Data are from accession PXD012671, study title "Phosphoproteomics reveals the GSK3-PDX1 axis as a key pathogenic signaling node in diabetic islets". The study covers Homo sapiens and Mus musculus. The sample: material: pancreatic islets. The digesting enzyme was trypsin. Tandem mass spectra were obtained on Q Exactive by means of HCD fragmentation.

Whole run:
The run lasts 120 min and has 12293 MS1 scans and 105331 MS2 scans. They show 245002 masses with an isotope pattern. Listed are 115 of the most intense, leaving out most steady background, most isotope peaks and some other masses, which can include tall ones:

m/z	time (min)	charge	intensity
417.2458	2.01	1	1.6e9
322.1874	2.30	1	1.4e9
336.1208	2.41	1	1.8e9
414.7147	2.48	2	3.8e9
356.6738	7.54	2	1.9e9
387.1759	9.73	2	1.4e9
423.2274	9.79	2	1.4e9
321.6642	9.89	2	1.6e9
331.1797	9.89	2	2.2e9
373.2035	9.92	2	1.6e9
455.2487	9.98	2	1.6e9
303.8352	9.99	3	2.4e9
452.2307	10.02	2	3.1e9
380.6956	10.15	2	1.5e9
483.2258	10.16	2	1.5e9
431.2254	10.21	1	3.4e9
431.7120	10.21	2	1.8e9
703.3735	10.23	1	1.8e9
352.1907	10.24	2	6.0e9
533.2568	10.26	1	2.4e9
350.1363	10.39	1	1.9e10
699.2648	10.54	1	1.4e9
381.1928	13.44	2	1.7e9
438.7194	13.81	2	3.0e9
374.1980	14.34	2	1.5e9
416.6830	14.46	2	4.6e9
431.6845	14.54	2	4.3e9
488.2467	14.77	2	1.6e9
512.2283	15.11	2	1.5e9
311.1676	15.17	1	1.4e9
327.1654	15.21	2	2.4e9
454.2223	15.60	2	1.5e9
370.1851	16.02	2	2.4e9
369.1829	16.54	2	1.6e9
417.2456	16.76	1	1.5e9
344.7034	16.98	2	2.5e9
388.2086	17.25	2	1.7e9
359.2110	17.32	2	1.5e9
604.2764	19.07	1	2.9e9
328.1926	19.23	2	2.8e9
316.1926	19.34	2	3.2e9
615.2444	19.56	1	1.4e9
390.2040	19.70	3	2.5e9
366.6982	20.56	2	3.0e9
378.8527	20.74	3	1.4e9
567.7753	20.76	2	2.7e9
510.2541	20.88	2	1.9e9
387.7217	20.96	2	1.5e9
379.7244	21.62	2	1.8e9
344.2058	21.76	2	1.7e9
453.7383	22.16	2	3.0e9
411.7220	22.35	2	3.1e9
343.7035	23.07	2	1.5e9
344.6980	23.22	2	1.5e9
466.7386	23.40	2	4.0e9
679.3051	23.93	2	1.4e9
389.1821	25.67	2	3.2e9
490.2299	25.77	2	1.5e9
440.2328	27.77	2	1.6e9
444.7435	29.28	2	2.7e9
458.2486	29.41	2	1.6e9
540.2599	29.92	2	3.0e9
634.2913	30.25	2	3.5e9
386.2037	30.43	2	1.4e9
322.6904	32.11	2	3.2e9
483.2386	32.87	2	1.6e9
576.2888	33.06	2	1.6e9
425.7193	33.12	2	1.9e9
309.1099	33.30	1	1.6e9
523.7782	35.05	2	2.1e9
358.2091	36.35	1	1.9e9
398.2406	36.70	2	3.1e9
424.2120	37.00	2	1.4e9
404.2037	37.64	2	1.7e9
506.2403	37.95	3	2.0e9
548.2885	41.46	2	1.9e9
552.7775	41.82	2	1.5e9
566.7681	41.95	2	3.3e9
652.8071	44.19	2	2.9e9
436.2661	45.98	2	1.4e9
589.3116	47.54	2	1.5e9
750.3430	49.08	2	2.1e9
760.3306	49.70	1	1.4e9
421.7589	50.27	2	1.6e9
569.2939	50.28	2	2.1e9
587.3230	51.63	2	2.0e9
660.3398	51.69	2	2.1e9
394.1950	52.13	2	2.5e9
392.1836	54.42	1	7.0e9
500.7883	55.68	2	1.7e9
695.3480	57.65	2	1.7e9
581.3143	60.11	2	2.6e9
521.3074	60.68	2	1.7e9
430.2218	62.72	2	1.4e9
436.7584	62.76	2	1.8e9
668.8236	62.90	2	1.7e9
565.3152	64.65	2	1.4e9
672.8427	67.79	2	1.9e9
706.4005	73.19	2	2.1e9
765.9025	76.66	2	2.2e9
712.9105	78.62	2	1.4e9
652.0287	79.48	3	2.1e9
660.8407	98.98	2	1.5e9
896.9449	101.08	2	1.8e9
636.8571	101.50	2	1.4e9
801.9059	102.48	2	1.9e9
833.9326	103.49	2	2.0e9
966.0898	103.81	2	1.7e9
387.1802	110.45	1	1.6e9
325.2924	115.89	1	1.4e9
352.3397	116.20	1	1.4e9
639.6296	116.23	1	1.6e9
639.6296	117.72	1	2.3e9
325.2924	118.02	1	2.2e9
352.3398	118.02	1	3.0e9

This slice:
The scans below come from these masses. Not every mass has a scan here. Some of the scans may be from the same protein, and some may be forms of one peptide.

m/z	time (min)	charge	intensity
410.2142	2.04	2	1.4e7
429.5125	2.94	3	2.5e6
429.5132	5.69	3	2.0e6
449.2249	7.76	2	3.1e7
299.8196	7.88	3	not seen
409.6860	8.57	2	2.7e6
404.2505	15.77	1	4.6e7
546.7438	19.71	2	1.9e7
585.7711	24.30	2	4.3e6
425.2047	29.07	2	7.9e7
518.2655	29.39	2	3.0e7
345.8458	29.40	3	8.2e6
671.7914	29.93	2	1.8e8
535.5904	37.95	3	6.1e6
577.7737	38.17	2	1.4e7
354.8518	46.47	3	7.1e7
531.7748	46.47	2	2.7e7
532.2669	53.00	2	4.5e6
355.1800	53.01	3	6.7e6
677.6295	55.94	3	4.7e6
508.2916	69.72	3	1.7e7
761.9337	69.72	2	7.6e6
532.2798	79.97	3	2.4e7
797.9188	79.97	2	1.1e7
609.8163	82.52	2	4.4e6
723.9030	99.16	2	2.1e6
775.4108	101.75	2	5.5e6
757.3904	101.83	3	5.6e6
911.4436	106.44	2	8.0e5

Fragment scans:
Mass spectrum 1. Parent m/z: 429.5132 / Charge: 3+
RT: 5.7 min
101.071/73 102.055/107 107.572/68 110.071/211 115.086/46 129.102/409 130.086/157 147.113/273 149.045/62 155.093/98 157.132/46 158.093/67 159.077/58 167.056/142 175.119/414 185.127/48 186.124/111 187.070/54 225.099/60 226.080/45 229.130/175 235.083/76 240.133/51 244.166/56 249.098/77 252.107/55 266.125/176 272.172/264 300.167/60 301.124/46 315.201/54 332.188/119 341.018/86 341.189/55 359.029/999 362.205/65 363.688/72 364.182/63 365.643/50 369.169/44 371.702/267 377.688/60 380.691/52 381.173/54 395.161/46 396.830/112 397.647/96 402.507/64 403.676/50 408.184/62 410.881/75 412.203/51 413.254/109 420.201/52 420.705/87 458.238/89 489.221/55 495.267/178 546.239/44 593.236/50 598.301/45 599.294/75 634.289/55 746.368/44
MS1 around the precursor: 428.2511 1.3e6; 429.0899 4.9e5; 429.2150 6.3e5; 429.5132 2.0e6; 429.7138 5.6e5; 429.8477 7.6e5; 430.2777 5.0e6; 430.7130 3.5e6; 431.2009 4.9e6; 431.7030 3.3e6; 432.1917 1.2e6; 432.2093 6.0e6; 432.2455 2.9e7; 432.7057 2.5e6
Peptide: NHM[+15.9949]HEEMSQK, 60%; else NHMHEEM[+15.9949]SQK, 30%
Assignments for the first candidate:
147.113 y1
362.205 y3
252.107 b2
397.647 b6^2
129.102 y1-H2O
130.086 y1-NH3
235.083 b2-NH3
101.071 immonium Q
102.055 immonium E
110.071 immonium H

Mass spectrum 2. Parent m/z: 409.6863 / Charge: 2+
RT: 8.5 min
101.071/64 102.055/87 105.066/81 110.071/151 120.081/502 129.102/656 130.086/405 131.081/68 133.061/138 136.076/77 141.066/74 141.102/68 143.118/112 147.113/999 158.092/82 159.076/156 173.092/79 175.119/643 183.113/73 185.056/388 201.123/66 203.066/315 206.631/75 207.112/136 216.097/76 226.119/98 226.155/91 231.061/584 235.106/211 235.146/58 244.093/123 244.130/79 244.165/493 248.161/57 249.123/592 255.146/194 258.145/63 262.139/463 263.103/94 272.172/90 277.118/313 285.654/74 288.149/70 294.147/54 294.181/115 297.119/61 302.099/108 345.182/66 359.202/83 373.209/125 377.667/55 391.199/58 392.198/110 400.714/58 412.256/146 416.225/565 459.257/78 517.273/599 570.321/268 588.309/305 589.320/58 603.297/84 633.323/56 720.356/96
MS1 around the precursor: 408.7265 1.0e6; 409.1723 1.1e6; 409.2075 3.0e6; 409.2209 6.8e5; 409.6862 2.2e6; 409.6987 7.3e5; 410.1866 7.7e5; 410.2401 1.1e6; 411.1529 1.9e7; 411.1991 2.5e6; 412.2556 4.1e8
Peptide: DDATGSPR, 99%
Assignments:
175.119 y1
272.172 y2
359.202 y3
416.225 y4
517.273 y5
588.309 y6
231.061 b2
302.099 b3
158.092 y1-NH3
255.146 y2-NH3
285.654 y6-H2O^2
203.066 a2

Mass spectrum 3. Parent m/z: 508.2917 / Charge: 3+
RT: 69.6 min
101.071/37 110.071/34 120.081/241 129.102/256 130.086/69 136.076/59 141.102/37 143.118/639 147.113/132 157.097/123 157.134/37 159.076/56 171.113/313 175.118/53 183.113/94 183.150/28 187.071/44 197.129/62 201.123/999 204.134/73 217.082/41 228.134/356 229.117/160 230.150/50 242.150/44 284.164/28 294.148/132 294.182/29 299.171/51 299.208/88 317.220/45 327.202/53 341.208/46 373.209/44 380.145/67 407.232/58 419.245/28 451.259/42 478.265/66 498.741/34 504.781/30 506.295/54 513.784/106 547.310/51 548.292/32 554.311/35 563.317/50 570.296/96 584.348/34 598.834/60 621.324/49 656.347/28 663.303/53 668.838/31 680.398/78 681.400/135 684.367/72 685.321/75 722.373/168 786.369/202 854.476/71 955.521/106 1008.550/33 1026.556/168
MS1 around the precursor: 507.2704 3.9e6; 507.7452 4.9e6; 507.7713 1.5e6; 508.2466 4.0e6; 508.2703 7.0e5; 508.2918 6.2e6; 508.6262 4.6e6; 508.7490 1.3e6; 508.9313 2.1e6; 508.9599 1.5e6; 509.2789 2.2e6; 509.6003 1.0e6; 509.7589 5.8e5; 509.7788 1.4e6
Peptide: AVGVAVATGLHTELGK, 99%
Assignments:
147.113 y1
204.134 y2
317.220 y3
547.310 y5
684.367 y6
854.476 y8
955.521 y9
478.265 y9^2
1026.556 y10
513.784 y10^2
563.317 y11^2
598.834 y12^2
171.113 b2
228.134 b3
327.202 b4
129.102 y1-H2O
130.086 y1-NH3
299.208 y3-H2O
1008.550 y10-H2O
504.781 y10-H2O^2
554.311 y11-H2O^2
143.118 a2
242.150 AVA internal
110.071 immonium H

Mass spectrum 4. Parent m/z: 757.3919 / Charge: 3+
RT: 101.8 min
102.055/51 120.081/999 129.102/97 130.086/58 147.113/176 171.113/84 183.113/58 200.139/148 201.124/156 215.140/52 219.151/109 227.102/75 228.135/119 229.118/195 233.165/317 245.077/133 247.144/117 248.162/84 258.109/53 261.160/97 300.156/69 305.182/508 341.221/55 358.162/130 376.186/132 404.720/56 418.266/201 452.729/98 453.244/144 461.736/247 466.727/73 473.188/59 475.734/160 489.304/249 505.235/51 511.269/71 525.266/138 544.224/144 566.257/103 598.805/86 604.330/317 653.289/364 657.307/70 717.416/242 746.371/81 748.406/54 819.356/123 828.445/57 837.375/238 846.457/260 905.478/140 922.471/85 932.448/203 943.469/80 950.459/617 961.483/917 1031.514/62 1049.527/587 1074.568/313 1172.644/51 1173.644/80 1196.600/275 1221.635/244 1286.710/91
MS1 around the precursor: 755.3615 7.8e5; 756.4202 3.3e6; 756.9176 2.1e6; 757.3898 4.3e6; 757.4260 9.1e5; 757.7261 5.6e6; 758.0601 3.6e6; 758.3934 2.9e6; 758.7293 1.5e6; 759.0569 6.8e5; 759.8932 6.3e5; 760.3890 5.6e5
Peptide: VAEEHAP[+15.9949]SIVFIDEIDAIGTK, 40%; else VAEEH[+15.9949]APSIVFIDEIDAIGTK, 25%; else anything else, 35%
Assignments for the first candidate:
147.113 y1
248.162 y2
305.182 y3
418.266 y4
489.304 y5
604.330 y6
717.416 y7
846.457 y8
961.483 y9
1074.568 y10
1221.635 y11
171.113 b2
300.156 b3
566.257 b5
837.375 b8
950.459 b9
475.734 b9^2
1049.527 b10
525.266 b10^2
1196.600 b11
598.805 b11^2
129.102 y1-H2O
130.086 y1-NH3
201.124 y4-NH3^2
828.445 y8-H2O
943.469 y9-H2O
932.448 b9-H2O
466.727 b9-H2O^2
1031.514 b10-H2O
219.151 VF-CO internal
229.118 ID internal
233.165 FI-CO internal
245.077 DE internal
247.144 VF internal
261.160 FI internal
358.162 IDE internal
376.186 FID internal
473.188 DEID internal
102.055 immonium E
120.081 immonium F

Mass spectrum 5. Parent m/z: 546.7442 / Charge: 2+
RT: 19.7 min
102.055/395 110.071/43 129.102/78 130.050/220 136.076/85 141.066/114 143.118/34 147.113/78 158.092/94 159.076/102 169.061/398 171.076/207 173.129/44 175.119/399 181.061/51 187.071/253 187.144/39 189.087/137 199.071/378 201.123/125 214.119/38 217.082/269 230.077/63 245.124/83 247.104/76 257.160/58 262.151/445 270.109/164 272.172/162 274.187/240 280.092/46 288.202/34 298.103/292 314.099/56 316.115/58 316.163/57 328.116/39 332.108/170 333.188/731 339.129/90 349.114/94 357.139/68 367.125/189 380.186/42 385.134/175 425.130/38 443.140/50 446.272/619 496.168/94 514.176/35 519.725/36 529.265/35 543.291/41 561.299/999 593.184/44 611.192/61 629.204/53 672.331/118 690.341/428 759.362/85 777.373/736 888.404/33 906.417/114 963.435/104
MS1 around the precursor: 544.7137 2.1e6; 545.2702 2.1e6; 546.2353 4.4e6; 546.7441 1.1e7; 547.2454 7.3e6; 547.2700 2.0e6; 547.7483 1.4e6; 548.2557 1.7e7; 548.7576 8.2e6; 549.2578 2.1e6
Peptide: EGESEDLASR, 99%
Assignments:
175.119 y1
262.151 y2
333.188 y3
446.272 y4
561.299 y5
690.341 y6
777.373 y7
906.417 y8
963.435 y9
187.071 b2
316.115 b3
158.092 y1-NH3
245.124 y2-NH3
316.163 y3-NH3
543.291 y5-H2O
672.331 y6-H2O
759.362 y7-H2O
380.186 y7-H2O^2
888.404 y8-H2O
169.061 b2-H2O
298.103 b3-H2O
385.134 b4-H2O
514.176 b5-H2O
629.204 b6-H2O
102.055 a1
159.076 a2
189.087 ES-CO internal
199.071 ES-H2O internal
217.082 ES internal
314.099 SED-H2O internal
332.108 SED internal

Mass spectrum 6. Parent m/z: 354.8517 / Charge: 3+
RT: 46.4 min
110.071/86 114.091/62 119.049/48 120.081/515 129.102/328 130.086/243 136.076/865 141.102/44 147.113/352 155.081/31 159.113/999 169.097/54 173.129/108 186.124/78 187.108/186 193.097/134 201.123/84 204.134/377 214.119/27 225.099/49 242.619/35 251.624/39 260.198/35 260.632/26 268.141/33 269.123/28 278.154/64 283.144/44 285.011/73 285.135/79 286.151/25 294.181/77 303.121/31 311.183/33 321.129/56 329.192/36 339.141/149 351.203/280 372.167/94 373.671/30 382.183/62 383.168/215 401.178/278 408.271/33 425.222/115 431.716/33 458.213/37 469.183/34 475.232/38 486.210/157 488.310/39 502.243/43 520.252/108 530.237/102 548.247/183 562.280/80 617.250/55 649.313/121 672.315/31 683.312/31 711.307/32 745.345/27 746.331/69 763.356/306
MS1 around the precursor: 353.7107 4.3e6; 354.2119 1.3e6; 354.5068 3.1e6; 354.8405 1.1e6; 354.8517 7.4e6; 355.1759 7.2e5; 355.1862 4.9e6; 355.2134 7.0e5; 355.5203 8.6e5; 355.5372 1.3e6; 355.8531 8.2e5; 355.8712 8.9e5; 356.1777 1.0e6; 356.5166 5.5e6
Peptide: LSVNSHFMK, 99%
Assignments:
147.113 y1
278.154 y2
425.222 y3
562.280 y4
649.313 y5
763.356 y6
382.183 y6^2
431.716 y7^2
475.232 y8^2
201.123 b2
129.102 y1-H2O
130.086 y1-NH3
745.345 y6-H2O
746.331 y6-NH3
373.671 y6-NH3^2
173.129 a2
321.129 NSH-H2O internal
339.141 NSH internal
372.167 SHF internal
486.210 NSHF internal
110.071 immonium H
120.081 immonium F
Probably mixed in: ERDFYFGK, charge 3, m/z 354.51; its peaks: y2 204.134, b2 286.151, y3 351.203, b3 401.178, b4 548.247, b5 711.307

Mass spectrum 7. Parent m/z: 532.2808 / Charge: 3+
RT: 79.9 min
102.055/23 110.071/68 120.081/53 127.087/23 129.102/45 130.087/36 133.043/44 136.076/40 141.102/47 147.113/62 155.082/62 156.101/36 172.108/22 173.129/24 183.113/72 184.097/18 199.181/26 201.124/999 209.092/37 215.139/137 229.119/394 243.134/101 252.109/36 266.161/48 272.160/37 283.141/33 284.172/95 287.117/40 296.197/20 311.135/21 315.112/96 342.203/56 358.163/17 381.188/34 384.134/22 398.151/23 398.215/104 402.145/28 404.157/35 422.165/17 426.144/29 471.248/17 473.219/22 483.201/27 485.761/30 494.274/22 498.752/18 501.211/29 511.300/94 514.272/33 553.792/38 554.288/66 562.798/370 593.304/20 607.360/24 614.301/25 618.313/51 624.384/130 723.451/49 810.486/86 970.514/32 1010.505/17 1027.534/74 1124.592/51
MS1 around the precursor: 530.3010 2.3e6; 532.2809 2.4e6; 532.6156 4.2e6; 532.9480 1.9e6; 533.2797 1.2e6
Peptide: DLLEPGC[+57.0215]SVLLNHK, 99%
Assignments:
147.113 y1
284.172 y2
398.215 y3
511.300 y4
624.384 y5
723.451 y6
810.486 y7
970.514 y8
485.761 y8^2
1027.534 y9
514.272 y9^2
1124.592 y10
562.798 y10^2
229.119 b2
342.203 b3
471.248 b4
129.102 y1-H2O
130.087 y1-NH3
266.161 y2-H2O
381.188 y3-NH3
494.274 y4-NH3
607.360 y5-NH3
1010.505 y9-NH3
553.792 y10-H2O^2
554.288 y10-NH3^2
618.313 y11-H2O^2
201.124 a2
127.087 PG-CO internal
155.082 PG internal
215.139 LE-CO internal
243.134 LE internal
252.109 NH internal
315.112 PGC[+57.0215] internal
402.145 PGC[+57.0215]S internal
404.157 GC[+57.0215]SV internal
501.211 PGC[+57.0215]SV internal
614.301 PGC[+57.0215]SVL internal
102.055 immonium E
110.071 immonium H
133.043 immonium C(cam)

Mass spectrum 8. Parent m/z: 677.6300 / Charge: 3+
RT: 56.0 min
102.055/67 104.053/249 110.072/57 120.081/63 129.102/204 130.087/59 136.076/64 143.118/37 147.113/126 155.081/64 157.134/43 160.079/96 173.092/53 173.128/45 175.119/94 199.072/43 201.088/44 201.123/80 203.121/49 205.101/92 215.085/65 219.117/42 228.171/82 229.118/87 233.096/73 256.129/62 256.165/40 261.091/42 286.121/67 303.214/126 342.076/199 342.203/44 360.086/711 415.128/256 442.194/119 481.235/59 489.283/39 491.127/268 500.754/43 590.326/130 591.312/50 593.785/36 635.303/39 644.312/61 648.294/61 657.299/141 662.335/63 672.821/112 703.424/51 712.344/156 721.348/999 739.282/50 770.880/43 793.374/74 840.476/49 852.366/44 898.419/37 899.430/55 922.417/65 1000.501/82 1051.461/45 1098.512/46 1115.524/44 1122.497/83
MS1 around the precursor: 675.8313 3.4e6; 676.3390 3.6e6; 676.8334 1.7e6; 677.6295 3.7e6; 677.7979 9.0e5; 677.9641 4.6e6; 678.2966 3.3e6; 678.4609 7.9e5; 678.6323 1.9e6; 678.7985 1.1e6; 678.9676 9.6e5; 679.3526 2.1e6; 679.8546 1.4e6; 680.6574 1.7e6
Peptide: C[+39.9949]SEMVPGTADC[+57.0215]HITADRK, 70%; else anything else, 30%
Assignments:
147.113 y1
303.214 y2
489.283 y4
590.326 y5
840.476 y7
1000.501 y8
500.754 y8^2
1115.524 y9
593.785 y10^2
644.312 y11^2
672.821 y12^2
721.348 y13^2
770.880 y14^2
360.086 b3
491.127 b4
129.102 y1-H2O
130.087 y1-NH3
635.303 y11-H2O^2
712.344 y13-H2O^2
342.076 b3-H2O
155.081 PG internal
173.092 TA internal
233.096 EM-CO internal
256.129 PGT internal
261.091 EM internal
442.194 PGTAD internal
102.055 immonium E
104.053 immonium M
110.072 immonium H

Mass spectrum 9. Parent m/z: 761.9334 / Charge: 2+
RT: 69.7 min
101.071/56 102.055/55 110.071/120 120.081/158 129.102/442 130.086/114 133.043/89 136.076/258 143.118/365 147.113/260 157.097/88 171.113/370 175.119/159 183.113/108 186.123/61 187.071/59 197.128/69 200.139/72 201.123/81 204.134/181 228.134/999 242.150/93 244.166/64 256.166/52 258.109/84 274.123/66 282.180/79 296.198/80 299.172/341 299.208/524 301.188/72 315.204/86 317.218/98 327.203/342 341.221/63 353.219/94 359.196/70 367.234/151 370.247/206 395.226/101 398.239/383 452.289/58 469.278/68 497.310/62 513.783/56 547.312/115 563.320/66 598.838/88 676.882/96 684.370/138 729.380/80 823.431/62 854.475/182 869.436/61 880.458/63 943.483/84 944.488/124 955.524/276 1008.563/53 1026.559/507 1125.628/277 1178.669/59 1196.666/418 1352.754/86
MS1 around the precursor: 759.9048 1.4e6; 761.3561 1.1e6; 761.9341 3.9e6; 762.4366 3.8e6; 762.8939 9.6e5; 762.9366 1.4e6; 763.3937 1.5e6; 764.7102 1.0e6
Same neutral mass as scan 3, at another charge and at about the same time. Recurring here: scan 3's y5, y6, y8, y9, y10, y10^2, y11^2 and y12^2.
Peptide: AVGVAVATGLHTELGK, 99%
Assignments:
147.113 y1
204.134 y2
317.218 y3
547.312 y5
684.370 y6
854.475 y8
955.524 y9
1026.559 y10
513.783 y10^2
1125.628 y11
563.320 y11^2
1196.666 y12
598.838 y12^2
1352.754 y14
676.882 y14^2
171.113 b2
228.134 b3
327.203 b4
398.239 b5
497.310 b6
129.102 y1-H2O
130.086 y1-NH3
186.123 y2-H2O
299.208 y3-H2O
143.118 a2
200.139 a3
370.247 a5
157.097 VG internal
242.150 AVA internal
256.166 VGV internal
341.221 VAVA internal
102.055 immonium E
110.071 immonium H

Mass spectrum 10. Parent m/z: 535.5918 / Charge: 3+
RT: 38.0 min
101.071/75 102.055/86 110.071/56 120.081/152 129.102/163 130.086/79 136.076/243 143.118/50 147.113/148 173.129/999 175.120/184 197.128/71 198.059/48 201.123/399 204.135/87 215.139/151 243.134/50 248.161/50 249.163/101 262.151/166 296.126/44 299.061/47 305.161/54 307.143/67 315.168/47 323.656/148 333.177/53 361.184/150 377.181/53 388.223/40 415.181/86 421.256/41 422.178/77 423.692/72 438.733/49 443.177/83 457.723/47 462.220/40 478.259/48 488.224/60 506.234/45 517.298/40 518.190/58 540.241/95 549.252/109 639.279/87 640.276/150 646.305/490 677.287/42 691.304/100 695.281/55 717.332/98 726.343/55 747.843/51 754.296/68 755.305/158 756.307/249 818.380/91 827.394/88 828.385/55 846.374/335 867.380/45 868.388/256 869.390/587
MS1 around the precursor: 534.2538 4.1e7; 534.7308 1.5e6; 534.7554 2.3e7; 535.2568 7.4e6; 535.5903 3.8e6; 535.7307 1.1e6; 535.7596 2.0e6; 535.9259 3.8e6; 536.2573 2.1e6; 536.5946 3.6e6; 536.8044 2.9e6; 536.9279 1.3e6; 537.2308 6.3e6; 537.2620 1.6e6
Peptide: ERYGPNELPSEEGK, 99%
Assignments:
147.113 y1
204.135 y2
333.177 y3
462.220 y4
549.252 y5
646.305 y6
323.656 y6^2
506.234 b4
717.332 b6
846.374 b7
423.692 b7^2
129.102 y1-H2O
130.086 y1-NH3
315.168 y3-H2O
488.224 b4-H2O
415.181 b7-NH3^2
102.055 a1
818.380 a7
443.177 PSEE internal
136.076 immonium Y

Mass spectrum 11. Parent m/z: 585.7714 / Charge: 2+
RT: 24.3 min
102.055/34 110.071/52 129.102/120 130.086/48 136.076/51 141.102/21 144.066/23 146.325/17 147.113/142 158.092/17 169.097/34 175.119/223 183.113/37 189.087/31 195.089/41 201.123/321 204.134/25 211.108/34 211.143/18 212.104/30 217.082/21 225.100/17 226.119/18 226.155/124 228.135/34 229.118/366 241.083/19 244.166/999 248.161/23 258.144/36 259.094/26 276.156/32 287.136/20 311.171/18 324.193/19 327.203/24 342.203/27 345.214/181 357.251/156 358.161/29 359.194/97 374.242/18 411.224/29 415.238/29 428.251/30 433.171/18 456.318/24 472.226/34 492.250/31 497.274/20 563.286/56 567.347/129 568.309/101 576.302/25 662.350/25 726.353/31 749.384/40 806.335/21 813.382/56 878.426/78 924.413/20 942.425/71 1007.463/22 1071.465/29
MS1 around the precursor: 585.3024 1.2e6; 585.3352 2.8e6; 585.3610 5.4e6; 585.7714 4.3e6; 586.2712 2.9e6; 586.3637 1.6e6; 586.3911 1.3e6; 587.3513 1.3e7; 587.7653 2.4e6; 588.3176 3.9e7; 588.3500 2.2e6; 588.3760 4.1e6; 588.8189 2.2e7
Peptide: VEESYAM[+15.9949]PTK, 99%
Assignments:
147.113 y1
248.161 y2
345.214 y3
492.250 y4
563.286 y5
726.353 y6
813.382 y7
942.425 y8
1071.465 y9
229.118 b2
358.161 b3
129.102 y1-H2O
130.086 y1-NH3
327.203 y3-H2O
428.251 y4-CH4SO
662.350 y6-CH4SO
749.384 y7-CH4SO
878.426 y8-CH4SO
924.413 y8-H2O
1007.463 y9-CH4SO
211.108 b2-H2O
201.123 a2
102.055 immonium E
136.076 immonium Y

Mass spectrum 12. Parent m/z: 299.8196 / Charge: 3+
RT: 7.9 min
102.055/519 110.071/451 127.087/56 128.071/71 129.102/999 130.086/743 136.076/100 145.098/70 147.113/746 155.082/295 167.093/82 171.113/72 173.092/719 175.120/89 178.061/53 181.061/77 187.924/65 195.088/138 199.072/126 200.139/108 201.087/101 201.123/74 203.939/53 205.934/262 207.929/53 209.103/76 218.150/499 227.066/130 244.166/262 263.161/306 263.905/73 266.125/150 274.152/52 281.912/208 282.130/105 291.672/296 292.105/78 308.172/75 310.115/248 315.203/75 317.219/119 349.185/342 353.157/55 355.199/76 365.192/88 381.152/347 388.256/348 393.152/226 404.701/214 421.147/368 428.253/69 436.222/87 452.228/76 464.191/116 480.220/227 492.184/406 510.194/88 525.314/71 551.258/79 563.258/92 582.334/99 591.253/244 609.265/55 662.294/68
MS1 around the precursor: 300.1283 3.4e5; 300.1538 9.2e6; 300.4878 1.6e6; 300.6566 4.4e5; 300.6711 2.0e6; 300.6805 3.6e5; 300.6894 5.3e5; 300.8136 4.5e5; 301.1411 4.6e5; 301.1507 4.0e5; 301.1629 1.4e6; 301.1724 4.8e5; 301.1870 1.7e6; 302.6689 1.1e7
Peptide: AEDGHAVAK, 99%
Assignments:
147.113 y1
218.150 y2
317.219 y3
388.256 y4
525.314 y5
263.161 y5^2
582.334 y6
291.672 y6^2
349.185 y7^2
201.087 b2
510.194 b5
129.102 y1-H2O
130.086 y1-NH3
200.139 y2-H2O
201.123 y2-NH3
404.701 y8-H2O^2
492.184 b5-H2O
662.294 b7-H2O
173.092 a2
167.093 GH-CO internal
171.113 AV internal
195.088 GH internal
209.103 HA internal
266.125 GHA internal
308.172 HAV internal
310.115 DGH internal
365.192 GHAV internal
381.152 DGHA internal
102.055 immonium E
110.071 immonium H

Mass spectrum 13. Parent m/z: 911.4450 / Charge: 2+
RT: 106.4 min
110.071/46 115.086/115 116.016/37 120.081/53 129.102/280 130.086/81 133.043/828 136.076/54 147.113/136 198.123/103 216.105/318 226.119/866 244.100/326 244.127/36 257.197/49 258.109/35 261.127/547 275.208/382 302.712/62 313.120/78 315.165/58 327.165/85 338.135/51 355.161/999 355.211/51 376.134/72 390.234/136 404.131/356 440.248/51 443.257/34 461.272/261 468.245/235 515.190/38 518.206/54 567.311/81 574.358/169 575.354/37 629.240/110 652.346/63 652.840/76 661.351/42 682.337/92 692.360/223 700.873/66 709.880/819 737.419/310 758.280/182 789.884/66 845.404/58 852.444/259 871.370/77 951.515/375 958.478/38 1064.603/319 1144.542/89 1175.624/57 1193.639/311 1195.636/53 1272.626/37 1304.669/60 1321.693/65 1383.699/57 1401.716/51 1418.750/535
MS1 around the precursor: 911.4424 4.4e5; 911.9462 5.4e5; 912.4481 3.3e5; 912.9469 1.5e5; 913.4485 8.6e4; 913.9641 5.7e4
Peptide: not identified

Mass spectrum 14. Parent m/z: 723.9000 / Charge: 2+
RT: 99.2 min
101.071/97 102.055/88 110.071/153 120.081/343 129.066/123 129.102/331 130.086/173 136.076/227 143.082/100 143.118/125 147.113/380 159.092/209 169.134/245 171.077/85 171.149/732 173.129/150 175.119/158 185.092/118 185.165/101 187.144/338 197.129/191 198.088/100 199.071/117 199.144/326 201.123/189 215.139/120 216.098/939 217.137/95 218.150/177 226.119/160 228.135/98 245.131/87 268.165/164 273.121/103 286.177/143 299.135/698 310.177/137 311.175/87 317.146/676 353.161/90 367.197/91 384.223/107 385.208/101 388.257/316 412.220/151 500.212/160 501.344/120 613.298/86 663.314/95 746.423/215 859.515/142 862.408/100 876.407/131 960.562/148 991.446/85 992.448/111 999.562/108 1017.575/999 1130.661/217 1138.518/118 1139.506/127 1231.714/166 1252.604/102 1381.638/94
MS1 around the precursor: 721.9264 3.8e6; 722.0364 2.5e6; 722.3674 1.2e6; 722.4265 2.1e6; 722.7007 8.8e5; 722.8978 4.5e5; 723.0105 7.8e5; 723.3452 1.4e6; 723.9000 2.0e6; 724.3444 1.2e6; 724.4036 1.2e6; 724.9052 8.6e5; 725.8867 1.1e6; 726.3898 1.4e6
Peptide: TNTIGTLNMLGLAK, 99%
Assignments:
147.113 y1
218.150 y2
388.257 y4
501.344 y5
746.423 y7
859.515 y8
960.562 y9
1017.575 y10
1130.661 y11
1231.714 y12
216.098 b2
317.146 b3
129.102 y1-H2O
130.086 y1-NH3
201.123 y2-NH3
999.562 y10-H2O
198.088 b2-H2O
199.071 b2-NH3
299.135 b3-H2O
412.220 b4-H2O
187.144 TI-CO internal
197.129 TI-H2O internal
215.139 TI internal
217.137 ML-CO internal
228.135 LN internal
245.131 ML internal

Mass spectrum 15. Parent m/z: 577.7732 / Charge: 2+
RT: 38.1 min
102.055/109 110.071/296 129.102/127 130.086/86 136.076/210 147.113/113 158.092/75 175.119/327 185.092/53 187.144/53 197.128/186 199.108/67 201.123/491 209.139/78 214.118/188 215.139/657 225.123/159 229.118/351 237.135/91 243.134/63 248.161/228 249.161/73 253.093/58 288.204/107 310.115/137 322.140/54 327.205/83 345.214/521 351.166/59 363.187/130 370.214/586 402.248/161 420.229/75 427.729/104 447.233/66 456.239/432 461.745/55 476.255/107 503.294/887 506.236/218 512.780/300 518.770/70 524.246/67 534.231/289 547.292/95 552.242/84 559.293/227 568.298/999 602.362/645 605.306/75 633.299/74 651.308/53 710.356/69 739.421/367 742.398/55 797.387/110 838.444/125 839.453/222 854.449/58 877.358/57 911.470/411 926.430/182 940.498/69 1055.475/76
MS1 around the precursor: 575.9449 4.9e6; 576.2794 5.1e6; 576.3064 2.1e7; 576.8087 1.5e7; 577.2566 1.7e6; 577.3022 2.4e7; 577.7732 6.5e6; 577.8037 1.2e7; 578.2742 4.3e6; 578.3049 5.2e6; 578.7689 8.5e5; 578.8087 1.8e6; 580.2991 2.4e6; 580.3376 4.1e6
Compared with scan 11, the neutral mass is about 16.00 Da lighter. Recurring here: that scan's b2, y1, y2 and y3. Shifted by that mass: scan 11's y4 to 476.255, y5 to 547.292, y6 to 710.356, y7 to 797.387, y8 to 926.430.
Peptide: VEESYAMPTK, 99%
Assignments:
147.113 y1
248.161 y2
345.214 y3
476.255 y4
547.292 y5
710.356 y6
797.387 y7
926.430 y8
1055.475 y9
229.118 b2
129.102 y1-H2O
130.086 y1-NH3
327.205 y3-H2O
201.123 a2
322.140 SYA internal
102.055 immonium E
136.076 immonium Y

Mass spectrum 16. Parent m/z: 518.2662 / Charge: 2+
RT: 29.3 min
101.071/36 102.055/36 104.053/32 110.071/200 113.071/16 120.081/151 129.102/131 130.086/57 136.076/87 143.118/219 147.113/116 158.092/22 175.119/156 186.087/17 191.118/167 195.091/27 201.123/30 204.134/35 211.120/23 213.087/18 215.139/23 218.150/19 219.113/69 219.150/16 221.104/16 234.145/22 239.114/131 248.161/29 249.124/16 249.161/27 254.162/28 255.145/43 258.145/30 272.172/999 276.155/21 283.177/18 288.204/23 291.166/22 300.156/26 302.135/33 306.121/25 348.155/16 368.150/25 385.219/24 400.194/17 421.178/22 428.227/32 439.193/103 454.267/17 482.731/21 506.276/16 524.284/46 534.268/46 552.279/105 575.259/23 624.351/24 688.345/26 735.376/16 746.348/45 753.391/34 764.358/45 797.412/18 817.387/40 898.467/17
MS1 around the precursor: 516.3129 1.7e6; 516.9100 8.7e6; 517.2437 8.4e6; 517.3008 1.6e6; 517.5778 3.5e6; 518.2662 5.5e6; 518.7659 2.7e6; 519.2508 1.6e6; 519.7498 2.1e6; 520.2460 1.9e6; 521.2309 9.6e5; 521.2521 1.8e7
Peptide: HTEAIPDPR, 99%
Assignments:
175.119 y1
272.172 y2
797.412 y7
898.467 y8
239.114 b2
439.193 b4
552.279 b5
764.358 b7
158.092 y1-NH3
254.162 y2-H2O
255.145 y2-NH3
221.104 b2-H2O
534.268 b5-H2O
746.348 b7-H2O
211.120 a2
524.284 a5
213.087 PD internal
302.135 TEA internal
102.055 immonium E
110.071 immonium H

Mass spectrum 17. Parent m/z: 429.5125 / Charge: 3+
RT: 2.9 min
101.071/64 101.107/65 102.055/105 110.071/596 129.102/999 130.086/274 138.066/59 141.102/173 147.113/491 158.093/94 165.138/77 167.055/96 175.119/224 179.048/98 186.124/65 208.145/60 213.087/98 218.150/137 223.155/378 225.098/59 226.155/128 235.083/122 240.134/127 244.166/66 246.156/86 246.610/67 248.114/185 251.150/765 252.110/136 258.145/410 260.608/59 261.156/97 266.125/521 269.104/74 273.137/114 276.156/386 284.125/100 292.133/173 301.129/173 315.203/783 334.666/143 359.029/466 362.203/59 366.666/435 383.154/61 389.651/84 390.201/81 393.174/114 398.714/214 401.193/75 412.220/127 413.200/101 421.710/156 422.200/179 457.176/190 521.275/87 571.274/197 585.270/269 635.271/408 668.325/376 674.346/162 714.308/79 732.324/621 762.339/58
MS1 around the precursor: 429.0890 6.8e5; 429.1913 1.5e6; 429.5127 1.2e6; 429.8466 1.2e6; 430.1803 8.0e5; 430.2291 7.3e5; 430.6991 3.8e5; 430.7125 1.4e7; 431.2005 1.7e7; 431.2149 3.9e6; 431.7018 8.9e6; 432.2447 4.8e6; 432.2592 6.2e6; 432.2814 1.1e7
Peptide: NHMHEEM[+15.9949]SQK, 98%
Assignments:
147.113 y1
362.203 y3
252.110 b2
383.154 b3
260.608 b4^2
389.651 b6^2
129.102 y1-H2O
130.086 y1-NH3
258.145 y2-NH3
246.610 y4-NH3^2
235.083 b2-NH3
101.071 immonium Q
101.107 immonium K
102.055 immonium E
110.071 immonium H

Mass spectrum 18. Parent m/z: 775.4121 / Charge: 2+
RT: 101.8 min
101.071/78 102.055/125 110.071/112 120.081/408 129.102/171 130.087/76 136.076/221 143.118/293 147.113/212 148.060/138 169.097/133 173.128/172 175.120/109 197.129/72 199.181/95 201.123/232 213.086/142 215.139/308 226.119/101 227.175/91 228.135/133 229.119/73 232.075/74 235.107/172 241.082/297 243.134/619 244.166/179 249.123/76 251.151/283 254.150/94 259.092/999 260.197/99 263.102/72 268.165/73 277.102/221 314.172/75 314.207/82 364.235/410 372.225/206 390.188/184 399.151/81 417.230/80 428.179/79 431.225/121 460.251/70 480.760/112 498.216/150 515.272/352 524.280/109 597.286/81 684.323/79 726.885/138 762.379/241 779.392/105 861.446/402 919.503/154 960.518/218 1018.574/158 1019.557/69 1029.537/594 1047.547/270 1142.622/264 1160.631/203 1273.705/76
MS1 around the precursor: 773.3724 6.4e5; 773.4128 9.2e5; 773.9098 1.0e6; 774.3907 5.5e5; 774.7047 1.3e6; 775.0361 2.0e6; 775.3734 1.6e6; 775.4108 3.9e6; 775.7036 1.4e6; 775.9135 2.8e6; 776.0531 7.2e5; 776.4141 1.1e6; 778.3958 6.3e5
Peptide: unidentified

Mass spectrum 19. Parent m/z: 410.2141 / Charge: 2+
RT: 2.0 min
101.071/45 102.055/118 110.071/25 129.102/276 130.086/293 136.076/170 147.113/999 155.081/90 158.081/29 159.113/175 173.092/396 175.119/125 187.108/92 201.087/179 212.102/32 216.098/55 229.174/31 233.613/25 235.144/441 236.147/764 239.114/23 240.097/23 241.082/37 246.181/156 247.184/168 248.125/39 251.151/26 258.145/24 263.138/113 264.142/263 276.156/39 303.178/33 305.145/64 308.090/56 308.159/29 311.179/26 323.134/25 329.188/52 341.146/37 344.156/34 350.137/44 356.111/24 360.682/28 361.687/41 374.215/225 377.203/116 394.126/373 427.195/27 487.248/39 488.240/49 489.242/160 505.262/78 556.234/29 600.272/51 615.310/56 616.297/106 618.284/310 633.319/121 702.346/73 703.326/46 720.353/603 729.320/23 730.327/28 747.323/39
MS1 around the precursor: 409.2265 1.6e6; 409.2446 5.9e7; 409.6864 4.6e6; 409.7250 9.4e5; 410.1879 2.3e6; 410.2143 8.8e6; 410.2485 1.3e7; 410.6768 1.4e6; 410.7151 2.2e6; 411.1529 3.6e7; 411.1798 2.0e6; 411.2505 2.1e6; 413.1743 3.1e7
Peptide: VSQQTEK, 99%
Assignments:
147.113 y1
276.156 y2
377.203 y3
505.262 y4
633.319 y5
720.353 y6
360.682 y6^2
187.108 b2
129.102 y1-H2O
130.086 y1-NH3
258.145 y2-H2O
487.248 y4-H2O
488.240 y4-NH3
615.310 y5-H2O
616.297 y5-NH3
308.159 y5-H2O^2
702.346 y6-H2O
703.326 y6-NH3
159.113 a2
344.156 SQQ internal
101.071 immonium Q
102.055 immonium E

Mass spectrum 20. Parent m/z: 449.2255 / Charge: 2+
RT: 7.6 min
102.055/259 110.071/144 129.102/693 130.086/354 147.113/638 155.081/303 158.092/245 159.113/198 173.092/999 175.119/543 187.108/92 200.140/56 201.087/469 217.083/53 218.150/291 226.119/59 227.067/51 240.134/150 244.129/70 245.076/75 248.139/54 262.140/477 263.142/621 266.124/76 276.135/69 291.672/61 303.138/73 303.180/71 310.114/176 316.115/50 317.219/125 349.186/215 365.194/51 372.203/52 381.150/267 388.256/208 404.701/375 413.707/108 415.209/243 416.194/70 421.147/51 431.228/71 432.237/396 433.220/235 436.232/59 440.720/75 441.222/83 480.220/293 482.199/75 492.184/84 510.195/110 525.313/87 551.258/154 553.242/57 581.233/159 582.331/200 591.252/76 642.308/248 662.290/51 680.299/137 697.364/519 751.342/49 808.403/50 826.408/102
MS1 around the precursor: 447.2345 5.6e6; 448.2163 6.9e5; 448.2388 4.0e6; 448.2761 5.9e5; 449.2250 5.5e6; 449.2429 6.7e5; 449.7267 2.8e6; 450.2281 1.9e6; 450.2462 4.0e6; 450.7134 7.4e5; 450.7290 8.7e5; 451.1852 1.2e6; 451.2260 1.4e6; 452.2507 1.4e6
Same neutral mass as scan 12, in a different charge state and at about the same time. The peaks in common include that scan's y1, y2, y3, y4, y5, y6, y6^2 and y7^2.
Peptide: AEDGHAVAK, 99%
Assignments:
147.113 y1
218.150 y2
317.219 y3
388.256 y4
525.313 y5
582.331 y6
291.672 y6^2
697.364 y7
349.186 y7^2
826.408 y8
413.707 y8^2
201.087 b2
316.115 b3
510.195 b5
581.233 b6
680.299 b7
751.342 b8
129.102 y1-H2O
130.086 y1-NH3
200.140 y2-H2O
808.403 y8-H2O
404.701 y8-H2O^2
492.184 b5-H2O
662.290 b7-H2O
173.092 a2
482.199 a5
217.083 ED-CO internal
227.067 ED-H2O internal
245.076 ED internal
266.124 GHA internal
310.114 DGH internal
365.194 GHAV internal
381.150 DGHA internal
102.055 immonium E
110.071 immonium H

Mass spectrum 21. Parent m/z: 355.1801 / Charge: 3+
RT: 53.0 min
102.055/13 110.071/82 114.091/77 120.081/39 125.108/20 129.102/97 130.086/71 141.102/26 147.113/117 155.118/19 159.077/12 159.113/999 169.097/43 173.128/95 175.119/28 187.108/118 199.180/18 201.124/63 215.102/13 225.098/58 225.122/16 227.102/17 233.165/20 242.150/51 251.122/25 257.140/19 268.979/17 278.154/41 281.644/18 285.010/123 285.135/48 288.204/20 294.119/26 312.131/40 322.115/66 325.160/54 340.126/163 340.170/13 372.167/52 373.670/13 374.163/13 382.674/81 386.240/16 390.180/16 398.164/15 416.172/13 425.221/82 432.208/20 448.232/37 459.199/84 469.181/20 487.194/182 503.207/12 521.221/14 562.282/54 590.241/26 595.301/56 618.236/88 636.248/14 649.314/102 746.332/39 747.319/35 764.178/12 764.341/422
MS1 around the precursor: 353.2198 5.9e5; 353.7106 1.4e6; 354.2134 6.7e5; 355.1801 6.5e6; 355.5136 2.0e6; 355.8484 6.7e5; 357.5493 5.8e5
Compared with scan 6, the neutral mass is about 0.99 Da heavier. Recurring here: scan 6's b2, y1, y2, y3, y4 and y5. Shifted by that mass, divided by the ion's charge: that scan's y6 to 764.341, y6^2 to 382.674, y7^2 to 432.208.
Peptide: LSVN[+0.9840]SHFMK, 99%
Assignments:
147.113 y1
278.154 y2
425.221 y3
562.282 y4
281.644 y4^2
649.314 y5
325.160 y5^2
764.341 y6
382.674 y6^2
432.208 y7^2
201.124 b2
129.102 y1-H2O
130.086 y1-NH3
746.332 y6-H2O
747.319 y6-NH3
373.670 y6-H2O^2
374.163 y6-NH3^2
173.128 a2
322.115 N[+0.9840]SH-H2O internal
340.126 N[+0.9840]SH internal
372.167 SHF internal
416.172 HFM internal
487.194 N[+0.9840]SHF internal
503.207 SHFM internal
110.071 immonium H
120.081 immonium F

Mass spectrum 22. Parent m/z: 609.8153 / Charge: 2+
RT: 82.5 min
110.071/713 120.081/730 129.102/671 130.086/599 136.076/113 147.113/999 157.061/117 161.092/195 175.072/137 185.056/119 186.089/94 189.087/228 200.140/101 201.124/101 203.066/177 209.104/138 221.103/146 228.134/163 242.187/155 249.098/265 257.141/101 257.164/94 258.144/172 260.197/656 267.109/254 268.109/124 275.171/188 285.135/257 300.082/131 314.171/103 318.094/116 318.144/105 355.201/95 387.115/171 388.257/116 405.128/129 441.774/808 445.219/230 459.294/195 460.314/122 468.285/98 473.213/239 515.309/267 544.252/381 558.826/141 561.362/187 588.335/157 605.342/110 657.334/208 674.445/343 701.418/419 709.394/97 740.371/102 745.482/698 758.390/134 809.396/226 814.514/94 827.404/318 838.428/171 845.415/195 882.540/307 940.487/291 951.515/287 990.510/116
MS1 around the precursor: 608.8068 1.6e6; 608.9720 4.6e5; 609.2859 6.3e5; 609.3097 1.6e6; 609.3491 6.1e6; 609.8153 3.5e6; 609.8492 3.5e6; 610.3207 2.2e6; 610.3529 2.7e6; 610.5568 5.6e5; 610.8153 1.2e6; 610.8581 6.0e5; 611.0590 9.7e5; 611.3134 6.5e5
Peptide: N[+0.9840]SDSILEAIQK, 99%
Assignments:
147.113 y1
275.171 y2
388.257 y3
459.294 y4
588.335 y5
701.418 y6
814.514 y7
203.066 b2
318.094 b3
405.128 b4
129.102 y1-H2O
130.086 y1-NH3
257.164 y2-H2O
258.144 y2-NH3
185.056 b2-H2O
300.082 b3-H2O
387.115 b4-H2O
175.072 a2
314.171 LEA internal

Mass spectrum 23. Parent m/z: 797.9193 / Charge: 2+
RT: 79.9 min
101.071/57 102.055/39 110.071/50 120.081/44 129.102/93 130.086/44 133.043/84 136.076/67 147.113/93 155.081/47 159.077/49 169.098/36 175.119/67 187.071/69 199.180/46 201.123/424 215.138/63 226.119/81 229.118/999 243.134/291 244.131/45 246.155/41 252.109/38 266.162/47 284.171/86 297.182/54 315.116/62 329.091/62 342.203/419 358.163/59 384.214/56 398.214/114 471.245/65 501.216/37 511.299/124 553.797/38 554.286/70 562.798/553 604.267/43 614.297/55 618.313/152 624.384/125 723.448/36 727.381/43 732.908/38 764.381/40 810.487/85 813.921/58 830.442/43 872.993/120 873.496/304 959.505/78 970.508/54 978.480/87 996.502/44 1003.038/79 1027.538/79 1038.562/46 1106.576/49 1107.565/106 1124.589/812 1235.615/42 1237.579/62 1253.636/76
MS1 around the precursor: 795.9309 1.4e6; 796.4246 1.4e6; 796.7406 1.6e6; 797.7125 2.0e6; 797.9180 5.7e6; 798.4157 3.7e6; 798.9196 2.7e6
The same neutral mass as scan 7, in a different charge state and at about the same time. Shared peaks include scan 7's y4, y5, y6, y7, y8, y9, y10 and y10^2.
Peptide: DLLEPGC[+57.0215]SVLLNHK, 99%
Assignments:
147.113 y1
284.171 y2
398.214 y3
511.299 y4
624.384 y5
723.448 y6
810.487 y7
970.508 y8
1027.538 y9
1124.589 y10
562.798 y10^2
1253.636 y11
229.118 b2
342.203 b3
471.245 b4
129.102 y1-H2O
130.086 y1-NH3
266.162 y2-H2O
1106.576 y10-H2O
1107.565 y10-NH3
553.797 y10-H2O^2
554.286 y10-NH3^2
1235.615 y11-H2O
618.313 y11-H2O^2
201.123 a2
155.081 PG internal
215.138 LE-CO internal
243.134 LE internal
252.109 NH internal
501.216 PGC[+57.0215]SV internal
614.297 PGC[+57.0215]SVL internal
102.055 immonium E
110.071 immonium H
133.043 immonium C(cam)

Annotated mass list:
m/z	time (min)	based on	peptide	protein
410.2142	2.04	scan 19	VSQQTEK	PDCD5
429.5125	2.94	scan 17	NHMHEEM[+15.9949]SQK	ATP2A3
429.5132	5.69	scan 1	NHM[+15.9949]HEEMSQK (site uncertain)	ATP2A3
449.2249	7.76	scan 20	AEDGHAVAK	LMNB2
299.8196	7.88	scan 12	AEDGHAVAK	LMNB2
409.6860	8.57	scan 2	DDATGSPR	FUT3 (or a close relative)
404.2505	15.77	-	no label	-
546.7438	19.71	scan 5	EGESEDLASR	GOLGA2
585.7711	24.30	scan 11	VEESYAM[+15.9949]PTK	MRPL48
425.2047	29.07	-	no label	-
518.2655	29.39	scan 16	HTEAIPDPR	ATP2A3
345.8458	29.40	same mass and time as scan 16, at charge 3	HTEAIPDPR	ATP2A3
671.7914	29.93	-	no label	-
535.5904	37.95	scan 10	ERYGPNELPSEEGK	ATP2A3
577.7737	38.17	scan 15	VEESYAMPTK	MRPL48
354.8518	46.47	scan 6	LSVNSHFMK	NDUFAB1
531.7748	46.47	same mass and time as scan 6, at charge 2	LSVNSHFMK	NDUFAB1
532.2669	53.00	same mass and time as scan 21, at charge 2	LSVN[+0.9840]SHFMK	NDUFAB1
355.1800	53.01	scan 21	LSVN[+0.9840]SHFMK	NDUFAB1
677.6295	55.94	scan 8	C[+39.9949]SEMVPGTADC[+57.0215]HITADRK (uncertain)	FUT3, if the peptide is right
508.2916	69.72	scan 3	AVGVAVATGLHTELGK	ATP2A3
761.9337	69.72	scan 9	AVGVAVATGLHTELGK	ATP2A3
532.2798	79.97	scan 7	DLLEPGC[+57.0215]SVLLNHK	PSMC1
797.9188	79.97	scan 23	DLLEPGC[+57.0215]SVLLNHK	PSMC1
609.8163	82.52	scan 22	N[+0.9840]SDSILEAIQK	NDUFV2
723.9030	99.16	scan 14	TNTIGTLNMLGLAK	UXS1
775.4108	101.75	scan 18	no label	-
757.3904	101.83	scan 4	VAEEHAP[+15.9949]SIVFIDEIDAIGTK (only a guess)	PSMC1, if the peptide is right
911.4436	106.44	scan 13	no label	-

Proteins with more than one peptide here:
- Scans 1, 3, 9, 10, 16 and 17: 4 peptides of Sarcoplasmic/endoplasmic reticulum calcium ATPase 3 (ATP2A3, Q93084). These scans cover residues 34-47, 190-198, 219-234 and 990-999 of its 999 residues.